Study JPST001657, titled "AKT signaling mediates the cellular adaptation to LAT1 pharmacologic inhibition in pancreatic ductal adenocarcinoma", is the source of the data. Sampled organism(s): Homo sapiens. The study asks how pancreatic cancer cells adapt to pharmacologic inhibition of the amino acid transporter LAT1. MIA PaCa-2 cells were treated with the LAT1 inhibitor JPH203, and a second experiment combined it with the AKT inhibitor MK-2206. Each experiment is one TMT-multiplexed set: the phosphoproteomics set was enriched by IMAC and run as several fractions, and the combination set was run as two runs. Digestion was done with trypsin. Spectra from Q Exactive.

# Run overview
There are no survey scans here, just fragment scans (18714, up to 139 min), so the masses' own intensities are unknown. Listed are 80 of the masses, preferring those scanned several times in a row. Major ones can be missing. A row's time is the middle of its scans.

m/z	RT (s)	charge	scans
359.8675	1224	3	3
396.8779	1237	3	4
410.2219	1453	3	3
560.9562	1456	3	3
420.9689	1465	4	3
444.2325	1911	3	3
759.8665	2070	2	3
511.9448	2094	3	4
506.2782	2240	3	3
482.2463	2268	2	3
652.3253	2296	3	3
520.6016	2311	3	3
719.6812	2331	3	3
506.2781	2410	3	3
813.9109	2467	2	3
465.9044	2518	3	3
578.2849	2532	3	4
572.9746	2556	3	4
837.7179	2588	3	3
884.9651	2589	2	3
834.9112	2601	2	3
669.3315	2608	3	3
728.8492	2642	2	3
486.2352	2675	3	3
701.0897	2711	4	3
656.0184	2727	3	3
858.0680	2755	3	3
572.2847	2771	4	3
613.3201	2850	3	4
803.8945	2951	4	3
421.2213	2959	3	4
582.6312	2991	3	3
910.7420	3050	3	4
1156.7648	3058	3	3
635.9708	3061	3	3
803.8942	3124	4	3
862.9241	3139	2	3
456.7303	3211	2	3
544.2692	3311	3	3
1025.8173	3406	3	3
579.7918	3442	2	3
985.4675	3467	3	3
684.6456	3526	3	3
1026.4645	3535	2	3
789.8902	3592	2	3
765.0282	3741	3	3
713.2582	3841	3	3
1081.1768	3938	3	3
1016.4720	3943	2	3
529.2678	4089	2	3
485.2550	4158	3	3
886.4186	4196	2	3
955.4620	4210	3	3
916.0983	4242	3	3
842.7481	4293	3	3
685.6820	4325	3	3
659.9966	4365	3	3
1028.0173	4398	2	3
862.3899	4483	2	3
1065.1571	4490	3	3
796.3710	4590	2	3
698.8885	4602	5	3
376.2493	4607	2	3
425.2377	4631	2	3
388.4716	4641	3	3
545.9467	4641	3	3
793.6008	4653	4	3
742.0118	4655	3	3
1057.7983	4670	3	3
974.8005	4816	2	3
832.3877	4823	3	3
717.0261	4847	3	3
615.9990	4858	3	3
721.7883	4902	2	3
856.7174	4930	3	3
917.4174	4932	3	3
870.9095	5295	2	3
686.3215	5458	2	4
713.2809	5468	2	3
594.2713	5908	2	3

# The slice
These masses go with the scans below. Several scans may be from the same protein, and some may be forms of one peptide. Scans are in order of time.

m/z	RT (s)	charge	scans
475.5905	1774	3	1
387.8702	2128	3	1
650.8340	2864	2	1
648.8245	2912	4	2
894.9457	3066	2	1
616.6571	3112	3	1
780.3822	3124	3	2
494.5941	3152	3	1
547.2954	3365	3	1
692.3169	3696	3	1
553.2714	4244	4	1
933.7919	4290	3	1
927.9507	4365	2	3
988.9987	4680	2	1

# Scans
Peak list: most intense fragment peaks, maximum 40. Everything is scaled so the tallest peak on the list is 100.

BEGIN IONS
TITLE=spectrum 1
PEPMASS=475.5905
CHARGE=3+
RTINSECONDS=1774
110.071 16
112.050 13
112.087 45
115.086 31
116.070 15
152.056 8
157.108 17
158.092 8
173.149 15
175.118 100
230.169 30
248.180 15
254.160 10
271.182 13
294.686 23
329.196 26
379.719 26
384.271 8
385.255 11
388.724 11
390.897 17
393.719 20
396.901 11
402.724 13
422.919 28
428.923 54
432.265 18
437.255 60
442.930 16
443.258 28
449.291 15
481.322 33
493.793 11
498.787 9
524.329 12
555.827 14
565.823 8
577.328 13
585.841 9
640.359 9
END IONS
Assignments: 175.118 -> y1, 271.182 -> y4²⁺, 432.265 -> b2, 294.686 -> b3²⁺, 157.108 -> y1-H2O, 158.092 -> y1-NH3, 524.329 -> y4-NH3, 329.196 -> b4-H3PO4²⁺, 393.719 -> b5-H3PO4²⁺, 498.787 -> b7-H3PO4²⁺, 442.930 -> prec-H3PO4³⁺, 112.087 -> imm R-NH3, 230.169 -> cleaved tag
Peptide candidates:
1. [+229.1629]-TTRS[+79.9663]EPIRR - 95%

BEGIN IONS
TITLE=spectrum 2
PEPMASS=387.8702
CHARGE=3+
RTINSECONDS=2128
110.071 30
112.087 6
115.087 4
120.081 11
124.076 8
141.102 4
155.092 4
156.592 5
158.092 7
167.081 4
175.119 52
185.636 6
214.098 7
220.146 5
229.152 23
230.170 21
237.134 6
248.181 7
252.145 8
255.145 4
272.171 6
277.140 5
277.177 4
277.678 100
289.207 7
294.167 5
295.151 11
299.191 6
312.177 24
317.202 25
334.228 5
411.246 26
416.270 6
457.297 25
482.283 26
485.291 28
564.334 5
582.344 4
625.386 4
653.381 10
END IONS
Assignments: 175.119 -> y1, 312.177 -> y2, 156.592 -> y2²⁺, 411.246 -> y3, 482.283 -> y4, 317.202 -> b1, 416.270 -> b2, 158.092 -> y1-NH3, 294.167 -> y2-H2O, 295.151 -> y2-NH3, 485.291 -> b3-H3PO4, 582.344 -> b4-H3PO4, 653.381 -> b5-H3PO4, 289.207 -> a1, 237.134 -> int(VH), 110.071 -> imm H, 112.087 -> imm R-NH3, 230.170 -> cleaved tag
Peptide candidates:
1. [+229.1629]-SVS[+79.9663]PAVHR - 99%

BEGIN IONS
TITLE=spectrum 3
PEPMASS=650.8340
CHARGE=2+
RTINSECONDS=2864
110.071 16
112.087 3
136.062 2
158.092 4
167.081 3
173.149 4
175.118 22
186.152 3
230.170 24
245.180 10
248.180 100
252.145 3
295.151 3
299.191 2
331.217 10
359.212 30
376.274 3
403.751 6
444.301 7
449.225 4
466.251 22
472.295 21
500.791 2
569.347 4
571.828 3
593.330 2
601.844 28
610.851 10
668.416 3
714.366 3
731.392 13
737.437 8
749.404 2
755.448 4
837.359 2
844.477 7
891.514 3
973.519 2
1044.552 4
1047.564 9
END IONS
Assignments: 175.118 -> y1, 466.251 -> y4, 359.212 -> b1, 472.295 -> b2, 569.347 -> b3, 668.416 -> b4, 158.092 -> y1-NH3, 295.151 -> y2-NH3, 449.225 -> y4-NH3, 731.392 -> y7-H3PO4, 844.477 -> y8-H3PO4, 737.437 -> b5-H3PO4, 891.514 -> b7-H3PO4, 331.217 -> a1, 444.301 -> a2, 601.844 -> prec-H3PO4²⁺, 110.071 -> imm H, 112.087 -> imm R-NH3, 230.170 -> cleaved tag
Peptide candidates:
1. [+229.1629]-ELPVS[+79.9663]PGHR - 99%

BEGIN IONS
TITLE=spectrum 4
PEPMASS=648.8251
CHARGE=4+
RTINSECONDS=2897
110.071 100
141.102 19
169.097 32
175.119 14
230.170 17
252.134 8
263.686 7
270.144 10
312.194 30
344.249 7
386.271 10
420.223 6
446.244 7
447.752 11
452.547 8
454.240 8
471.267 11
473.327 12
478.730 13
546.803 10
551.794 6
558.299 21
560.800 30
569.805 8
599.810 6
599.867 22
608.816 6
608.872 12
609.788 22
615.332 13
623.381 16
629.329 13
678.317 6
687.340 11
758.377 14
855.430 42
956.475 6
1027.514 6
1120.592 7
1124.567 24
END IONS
Assignments: 175.119 -> y1, 471.267 -> y4, 558.299 -> y5, 687.340 -> y6, 758.377 -> y7, 855.430 -> y8, 956.475 -> y9, 1027.514 -> y10, 1124.567 -> y11, 386.271 -> b1, 609.788 -> b9²⁺, 678.317 -> b10²⁺, 452.547 -> b10³⁺, 454.240 -> y4-NH3, 623.381 -> b4-H3PO4, 312.194 -> b4-H3PO4²⁺, 447.752 -> b7-H3PO4²⁺, 1120.592 -> b9-H3PO4, 560.800 -> b9-H3PO4²⁺, 629.329 -> b10-H3PO4²⁺, 141.102 -> int(PA-CO), 169.097 -> int(PA), 252.134 -> int(PAT-H2O), 270.144 -> int(PAT), 110.071 -> imm H, 230.170 -> cleaved tag
Peptide candidates:
1. [+229.1629]-RPAS[+79.9663]PSSPEHLPATPAESPAQR - 95%

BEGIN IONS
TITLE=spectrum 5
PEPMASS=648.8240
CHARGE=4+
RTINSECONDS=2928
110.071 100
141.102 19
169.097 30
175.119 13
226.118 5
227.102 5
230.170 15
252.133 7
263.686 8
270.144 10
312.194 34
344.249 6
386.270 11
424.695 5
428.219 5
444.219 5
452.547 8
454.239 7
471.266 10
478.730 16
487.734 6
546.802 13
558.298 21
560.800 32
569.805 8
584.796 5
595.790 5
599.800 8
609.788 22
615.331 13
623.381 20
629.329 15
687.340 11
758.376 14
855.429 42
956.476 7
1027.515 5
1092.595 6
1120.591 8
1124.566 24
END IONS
Same precursor as scan 4. Recurring here: scan 4's y4, y5, y6, y7, y8, y9, y10 and y11.
Assignments: 175.119 -> y1, 471.266 -> y4, 558.298 -> y5, 687.340 -> y6, 758.376 -> y7, 855.429 -> y8, 428.219 -> y8²⁺, 956.476 -> y9, 1027.515 -> y10, 1124.566 -> y11, 386.270 -> b1, 609.788 -> b9²⁺, 452.547 -> b10³⁺, 454.239 -> y4-NH3, 623.381 -> b4-H3PO4, 312.194 -> b4-H3PO4²⁺, 444.219 -> b6-H2O²⁺, 487.734 -> b7-H2O²⁺, 1120.591 -> b9-H3PO4, 560.800 -> b9-H3PO4²⁺, 629.329 -> b10-H3PO4²⁺, 141.102 -> int(PA-CO), 169.097 -> int(PA), 227.102 -> int(PE), 252.133 -> int(PAT-H2O), 270.144 -> int(PAT), 110.071 -> imm H, 230.170 -> cleaved tag
Peptide candidates:
1. [+229.1629]-RPAS[+79.9663]PSSPEHLPATPAESPAQR - 95%

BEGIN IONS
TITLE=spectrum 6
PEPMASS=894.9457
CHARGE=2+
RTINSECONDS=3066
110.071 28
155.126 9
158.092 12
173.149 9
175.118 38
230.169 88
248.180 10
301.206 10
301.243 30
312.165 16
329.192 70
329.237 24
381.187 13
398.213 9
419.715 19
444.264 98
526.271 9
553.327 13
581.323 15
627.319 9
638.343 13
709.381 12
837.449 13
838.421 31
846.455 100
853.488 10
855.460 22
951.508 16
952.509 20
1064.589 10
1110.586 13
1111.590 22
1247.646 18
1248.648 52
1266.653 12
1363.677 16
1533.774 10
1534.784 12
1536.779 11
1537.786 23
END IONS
Assignments: 175.118 -> y1, 329.192 -> y3, 329.237 -> b1, 444.264 -> b2, 581.323 -> b3, 638.343 -> b4, 709.381 -> b5, 838.421 -> b6, 951.508 -> b7, 1064.589 -> b8, 158.092 -> y1-NH3, 312.165 -> y3-NH3, 398.213 -> y4-H3PO4, 526.271 -> y5-H3PO4, 627.319 -> y6-H3PO4, 853.488 -> y8-H3PO4, 1110.586 -> y11-H3PO4, 1247.646 -> y12-H3PO4, 301.243 -> a1, 553.327 -> a3, 110.071 -> imm H, 230.169 -> cleaved tag
Peptide candidates:
1. [+229.1629]-VDHGAEIITQS[+79.9663]PGR - 98%

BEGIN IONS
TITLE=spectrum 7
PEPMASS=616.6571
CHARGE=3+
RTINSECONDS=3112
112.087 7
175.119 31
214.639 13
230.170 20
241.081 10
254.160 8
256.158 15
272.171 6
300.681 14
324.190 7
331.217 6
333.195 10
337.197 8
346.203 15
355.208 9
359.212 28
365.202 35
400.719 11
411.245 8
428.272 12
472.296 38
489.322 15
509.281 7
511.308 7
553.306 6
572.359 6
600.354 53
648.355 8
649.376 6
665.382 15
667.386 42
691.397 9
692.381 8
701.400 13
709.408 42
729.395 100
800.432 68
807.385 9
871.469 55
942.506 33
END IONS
Assignments: 175.119 -> y1, 331.217 -> y2, 428.272 -> y3, 214.639 -> y3²⁺, 807.385 -> y6, 359.212 -> b1, 472.296 -> b2, 600.354 -> b3, 729.395 -> b4, 800.432 -> b5, 871.469 -> b6, 942.506 -> b7, 411.245 -> y3-NH3, 511.308 -> y4-H3PO4, 256.158 -> y4-H3PO4²⁺, 709.408 -> y6-H3PO4, 355.208 -> y6-H3PO4²⁺, 572.359 -> a3, 701.400 -> a4, 254.160 -> int(PR), 112.087 -> imm R-NH3, 230.170 -> cleaved tag
Peptide candidates:
1. [+229.1629]-ELQEAAAVPTT[+79.9663]PRR - 99%

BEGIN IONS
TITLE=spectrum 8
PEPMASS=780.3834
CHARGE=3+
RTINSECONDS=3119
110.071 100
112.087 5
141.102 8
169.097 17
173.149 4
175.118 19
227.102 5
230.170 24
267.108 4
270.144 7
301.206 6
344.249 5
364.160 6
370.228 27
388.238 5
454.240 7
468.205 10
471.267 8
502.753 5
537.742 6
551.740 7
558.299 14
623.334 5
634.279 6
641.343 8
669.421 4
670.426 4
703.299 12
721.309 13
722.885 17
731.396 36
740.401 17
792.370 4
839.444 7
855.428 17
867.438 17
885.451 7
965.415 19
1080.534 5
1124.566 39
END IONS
Against scan 5, the neutral mass is about 253.14 Da lighter. Recurring here: that scan's y1, y4, y5, y8 and y11.
Assignments: 175.118 -> y1, 471.267 -> y4, 558.299 -> y5, 855.428 -> y8, 1124.566 -> y11, 301.206 -> b1, 468.205 -> b2, 965.415 -> b7, 551.740 -> b8²⁺, 454.240 -> y4-NH3, 370.228 -> b2-H3PO4, 634.279 -> b4-H2O, 641.343 -> b5-H3PO4, 721.309 -> b5-H2O, 867.438 -> b7-H3PO4, 502.753 -> b8-H3PO4²⁺, 141.102 -> int(PA-CO), 169.097 -> int(PA), 227.102 -> int(PE), 267.108 -> int(EH), 270.144 -> int(PAT), 364.160 -> int(PEH), 110.071 -> imm H, 112.087 -> imm R-NH3, 230.170 -> cleaved tag
Peptide candidates:
1. [+229.1629]-AS[+79.9663]PSSPEHLPATPAESPAQR - 95%

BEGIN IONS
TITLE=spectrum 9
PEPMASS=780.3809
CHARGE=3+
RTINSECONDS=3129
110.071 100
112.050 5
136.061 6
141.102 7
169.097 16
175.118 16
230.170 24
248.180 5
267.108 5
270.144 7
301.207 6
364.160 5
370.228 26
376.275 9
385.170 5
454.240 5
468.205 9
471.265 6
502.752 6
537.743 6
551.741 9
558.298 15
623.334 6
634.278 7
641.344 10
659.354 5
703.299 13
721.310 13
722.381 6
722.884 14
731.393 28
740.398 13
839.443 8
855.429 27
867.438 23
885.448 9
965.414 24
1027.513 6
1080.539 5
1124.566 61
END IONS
Same precursor as scan 8 and at about the same time. Shared peaks include scan 8's b2, b7, b8²⁺, y1, y4, y5, y8 and y11.
Assignments: 175.118 -> y1, 471.265 -> y4, 558.298 -> y5, 855.429 -> y8, 1027.513 -> y10, 1124.566 -> y11, 301.207 -> b1, 468.205 -> b2, 965.414 -> b7, 551.741 -> b8²⁺, 454.240 -> y4-NH3, 370.228 -> b2-H3PO4, 634.278 -> b4-H2O, 641.344 -> b5-H3PO4, 721.310 -> b5-H2O, 867.438 -> b7-H3PO4, 502.752 -> b8-H3PO4²⁺, 141.102 -> int(PA-CO), 169.097 -> int(PA), 267.108 -> int(EH), 270.144 -> int(PAT), 364.160 -> int(PEH), 385.170 -> int(PAES), 110.071 -> imm H, 230.170 -> cleaved tag
Peptide candidates:
1. [+229.1629]-AS[+79.9663]PSSPEHLPATPAESPAQR - 99%

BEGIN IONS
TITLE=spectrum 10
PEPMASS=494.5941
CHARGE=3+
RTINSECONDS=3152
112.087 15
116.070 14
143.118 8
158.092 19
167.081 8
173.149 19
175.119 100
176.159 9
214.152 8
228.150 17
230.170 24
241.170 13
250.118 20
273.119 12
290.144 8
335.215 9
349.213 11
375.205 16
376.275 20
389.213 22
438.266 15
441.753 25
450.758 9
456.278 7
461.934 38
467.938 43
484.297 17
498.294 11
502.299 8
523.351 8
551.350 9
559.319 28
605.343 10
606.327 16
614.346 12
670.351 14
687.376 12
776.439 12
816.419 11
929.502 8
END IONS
Assignments: 175.119 -> y1, 290.144 -> y2, 389.213 -> y3, 502.299 -> y4, 559.319 -> y5, 687.376 -> y6, 816.419 -> y7, 929.502 -> y8, 158.092 -> y1-NH3, 273.119 -> y2-NH3, 670.351 -> y6-NH3, 228.150 -> b2-H3PO4²⁺, 349.213 -> b4-H3PO4²⁺, 441.753 -> b6-H3PO4²⁺, 498.294 -> b7-H3PO4²⁺, 605.343 -> b9-H3PO4²⁺, 461.934 -> prec-H3PO4³⁺, 112.087 -> imm R-NH3, 230.170 -> cleaved tag
Peptide candidates:
1. [+229.1629]-S[+79.9663]RIEQGIVDR - 99%

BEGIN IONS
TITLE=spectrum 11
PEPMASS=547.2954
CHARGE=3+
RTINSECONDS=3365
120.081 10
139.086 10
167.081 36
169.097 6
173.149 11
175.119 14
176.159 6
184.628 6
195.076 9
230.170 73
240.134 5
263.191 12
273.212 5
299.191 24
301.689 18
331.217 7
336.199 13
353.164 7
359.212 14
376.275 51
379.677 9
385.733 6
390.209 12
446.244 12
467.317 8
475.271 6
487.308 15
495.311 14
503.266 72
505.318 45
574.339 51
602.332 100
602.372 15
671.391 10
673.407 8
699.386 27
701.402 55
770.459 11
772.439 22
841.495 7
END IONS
Assignments: 376.275 -> y1, 505.318 -> y2, 602.372 -> y3, 301.689 -> y3²⁺, 359.212 -> b1, 446.244 -> b2, 503.266 -> b3, 602.332 -> b4, 701.402 -> b5, 772.439 -> b6, 487.308 -> y2-H2O, 671.391 -> y4-H3PO4, 336.199 -> y4-H3PO4²⁺, 770.459 -> y5-H3PO4, 385.733 -> y5-H3PO4²⁺, 841.495 -> y6-H3PO4, 331.217 -> a1, 475.271 -> a3, 574.339 -> a4, 673.407 -> a5, 230.170 -> cleaved tag
Peptide candidates:
1. [+229.1629]-ESGVVAVS[+79.9663]PEK[+229.1629] - 99%

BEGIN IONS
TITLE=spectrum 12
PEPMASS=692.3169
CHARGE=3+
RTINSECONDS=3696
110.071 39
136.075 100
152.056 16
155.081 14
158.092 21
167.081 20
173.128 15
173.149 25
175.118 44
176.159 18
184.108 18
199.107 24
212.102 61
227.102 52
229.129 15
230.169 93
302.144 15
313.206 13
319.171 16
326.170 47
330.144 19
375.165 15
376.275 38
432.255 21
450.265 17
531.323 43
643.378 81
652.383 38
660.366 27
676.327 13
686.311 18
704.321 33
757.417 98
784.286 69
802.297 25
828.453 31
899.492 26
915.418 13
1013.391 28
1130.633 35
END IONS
Assignments: 175.118 -> y1, 319.171 -> y3, 432.255 -> y4, 531.323 -> y5, 660.366 -> y6, 757.417 -> y7, 828.453 -> y8, 899.492 -> y9, 802.297 -> b5, 1013.391 -> b7, 158.092 -> y1-NH3, 302.144 -> y3-NH3, 704.321 -> b5-H3PO4, 784.286 -> b5-H2O, 915.418 -> b7-H3PO4, 686.311 -> prec-H2O³⁺, 184.108 -> int(PN-CO), 199.107 -> int(PE-CO), 212.102 -> int(PN), 227.102 -> int(PE), 326.170 -> int(PEV), 375.165 -> int(PNY), 136.075 -> imm Y, 230.169 -> cleaved tag
Peptide candidates:
1. [+229.1629]-T[+79.9663]SC[+57.0215]GSPNYAAPEVISGR - 45%
2. [+229.1629]-TS[+79.9663]C[+57.0215]GSPNYAAPEVISGR - 40%
3. [+229.1629]-TSC[+57.0215]GS[+79.9663]PNYAAPEVISGR - 5%

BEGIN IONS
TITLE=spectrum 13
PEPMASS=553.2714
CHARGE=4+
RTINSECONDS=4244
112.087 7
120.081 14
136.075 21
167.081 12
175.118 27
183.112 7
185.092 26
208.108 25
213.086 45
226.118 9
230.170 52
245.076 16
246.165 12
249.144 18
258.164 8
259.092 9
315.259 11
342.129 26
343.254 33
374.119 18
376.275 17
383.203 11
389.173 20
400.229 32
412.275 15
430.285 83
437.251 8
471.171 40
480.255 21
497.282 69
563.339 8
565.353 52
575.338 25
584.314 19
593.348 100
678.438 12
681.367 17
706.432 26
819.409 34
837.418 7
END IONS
Assignments: 175.118 -> y1, 400.229 -> y3, 497.282 -> y4, 249.144 -> y4²⁺, 584.314 -> y5, 681.367 -> y6, 343.254 -> b1, 430.285 -> b2, 593.348 -> b3, 706.432 -> b4, 383.203 -> y3-NH3, 480.255 -> y4-NH3, 837.418 -> y8-H3PO4, 412.275 -> b2-H2O, 575.338 -> b3-H2O, 315.259 -> a1, 565.353 -> a3, 678.438 -> a4, 167.081 -> int(PS-H2O), 185.092 -> int(PS), 213.086 -> int(PD), 226.118 -> int(PQ), 245.076 -> int(DE), 259.092 -> int(EE), 342.129 -> int(PDE), 374.119 -> int(DEE), 471.171 -> int(PDEE), 112.087 -> imm R-NH3, 136.075 -> imm Y, 230.170 -> cleaved tag
Peptide candidates:
1. [+229.1629]-ISYIPDEEVSS[+79.9663]PSPPQR - 80%
2. [+229.1629]-ISYIPDEEVS[+79.9663]SPSPPQR - 20%

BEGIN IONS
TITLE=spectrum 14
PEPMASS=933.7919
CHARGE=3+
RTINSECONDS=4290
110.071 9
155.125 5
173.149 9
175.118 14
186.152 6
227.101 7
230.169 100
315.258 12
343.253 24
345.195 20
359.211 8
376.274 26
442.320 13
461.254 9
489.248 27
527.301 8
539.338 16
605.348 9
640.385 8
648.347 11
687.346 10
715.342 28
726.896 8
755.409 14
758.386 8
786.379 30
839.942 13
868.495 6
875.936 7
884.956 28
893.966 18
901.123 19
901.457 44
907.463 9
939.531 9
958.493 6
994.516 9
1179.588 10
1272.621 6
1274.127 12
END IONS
Assignments: 376.274 -> y1, 539.338 -> y2, 755.409 -> y4, 868.495 -> y5, 939.531 -> y6, 726.896 -> y10²⁺, 839.942 -> y12²⁺, 345.195 -> b1, 489.248 -> b3, 715.342 -> b5, 786.379 -> b6, 958.493 -> y15-H3PO4²⁺, 461.254 -> a3, 687.346 -> a5, 758.386 -> a6, 901.123 -> prec-H3PO4³⁺, 230.169 -> cleaved tag, 901.457 -> prec-H3PO4³⁺ isotope
Peptide candidates:
1. [+229.1629]-DGSPEAPAS[+79.9663]PEREEVALSEYK[+229.1629] - 99%

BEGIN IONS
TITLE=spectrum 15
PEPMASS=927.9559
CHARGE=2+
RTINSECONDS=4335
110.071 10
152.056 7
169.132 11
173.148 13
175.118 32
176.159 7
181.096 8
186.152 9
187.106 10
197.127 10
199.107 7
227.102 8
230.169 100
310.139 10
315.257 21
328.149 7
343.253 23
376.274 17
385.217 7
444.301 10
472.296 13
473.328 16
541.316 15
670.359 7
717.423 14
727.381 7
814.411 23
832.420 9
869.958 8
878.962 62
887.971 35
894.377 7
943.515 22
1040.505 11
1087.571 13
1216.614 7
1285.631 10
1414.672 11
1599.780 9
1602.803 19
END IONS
Assignments: 175.118 -> y1, 717.423 -> y6, 943.515 -> y8, 1087.571 -> y10, 1216.614 -> y11, 343.253 -> b1, 472.296 -> b2, 385.217 -> y3-NH3, 1285.631 -> y12-H3PO4, 1414.672 -> y13-H3PO4, 541.316 -> b3-H3PO4, 670.359 -> b4-H3PO4, 727.381 -> b5-H3PO4, 814.411 -> b6-H3PO4, 894.377 -> b6-H2O, 1040.505 -> b8-H3PO4, 315.257 -> a1, 444.301 -> a2, 878.962 -> prec-H3PO4²⁺, 199.107 -> int(PE-CO), 227.102 -> int(PE), 310.139 -> int(PET-H2O), 328.149 -> int(PET), 230.169 -> cleaved tag
Peptide candidates:
1. [+229.1629]-LES[+79.9663]EGSPETLTNLR - 99%

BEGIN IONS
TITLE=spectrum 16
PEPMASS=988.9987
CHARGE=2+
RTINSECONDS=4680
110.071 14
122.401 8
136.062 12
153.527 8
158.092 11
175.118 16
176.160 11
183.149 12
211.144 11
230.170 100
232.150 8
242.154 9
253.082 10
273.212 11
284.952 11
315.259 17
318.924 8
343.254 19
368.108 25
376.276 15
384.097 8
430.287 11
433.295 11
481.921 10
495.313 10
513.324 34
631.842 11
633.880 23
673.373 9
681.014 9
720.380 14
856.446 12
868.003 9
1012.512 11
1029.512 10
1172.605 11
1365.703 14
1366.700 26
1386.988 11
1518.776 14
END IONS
Assignments: none made
Peptide candidates: no reliable match

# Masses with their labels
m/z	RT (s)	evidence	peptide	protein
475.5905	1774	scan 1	[+229.1629]-TTRS[+79.9663]EPIRR	MAP2
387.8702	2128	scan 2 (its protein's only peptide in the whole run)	[+229.1629]-SVS[+79.9663]PAVHR	RFX7 (rests on one peptide)
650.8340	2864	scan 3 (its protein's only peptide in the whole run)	[+229.1629]-ELPVS[+79.9663]PGHR	NFE2L2 (rests on one peptide)
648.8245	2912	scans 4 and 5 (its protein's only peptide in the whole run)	[+229.1629]-RPAS[+79.9663]PSSPEHLPATPAESPAQR	SUDS3 (rests on one peptide)
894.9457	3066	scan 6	[+229.1629]-VDHGAEIITQS[+79.9663]PGR	MAP2
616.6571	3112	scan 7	[+229.1629]-ELQEAAAVPTT[+79.9663]PRR	SPEN
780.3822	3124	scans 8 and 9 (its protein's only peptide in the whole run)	[+229.1629]-AS[+79.9663]PSSPEHLPATPAESPAQR	SUDS3 (rests on one peptide)
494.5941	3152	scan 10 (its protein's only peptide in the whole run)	[+229.1629]-S[+79.9663]RIEQGIVDR	LRRC8A (rests on one peptide)
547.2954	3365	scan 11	[+229.1629]-ESGVVAVS[+79.9663]PEK[+229.1629]	SPEN
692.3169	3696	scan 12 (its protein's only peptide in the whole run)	[+229.1629]-T[+79.9663]SC[+57.0215]GSPNYAAPEVISGR (site uncertain)	PRKAA1 (or a close relative) (rests on one peptide)
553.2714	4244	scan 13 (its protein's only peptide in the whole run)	[+229.1629]-ISYIPDEEVSS[+79.9663]PSPPQR (site uncertain)	IGF2BP2 (rests on one peptide)
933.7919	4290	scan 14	[+229.1629]-DGSPEAPAS[+79.9663]PEREEVALSEYK[+229.1629]	MAP2
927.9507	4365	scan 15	[+229.1629]-LES[+79.9663]EGSPETLTNLR	HACD3
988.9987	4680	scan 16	unknown	-

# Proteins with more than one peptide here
- Scans 1, 6 and 14: 3 peptides of Microtubule-associated protein 2 (MAP2, P11137). These scans cover residues 1345-1365, 1576-1584 and 1772-1785 of its 1827 residues.
- Scans 4, 5, 8 and 9: 2 peptides of Sin3 histone deacetylase corepressor complex component SDS3 (SUDS3, Q9H7L9). These scans cover residues 231-252 of its 328 residues.
- Scans 7 and 11: 2 peptides of Msx2-interacting protein (SPEN, Q96T58). These scans cover residues 1937-1950 and 2113-2123 of its 3664 residues.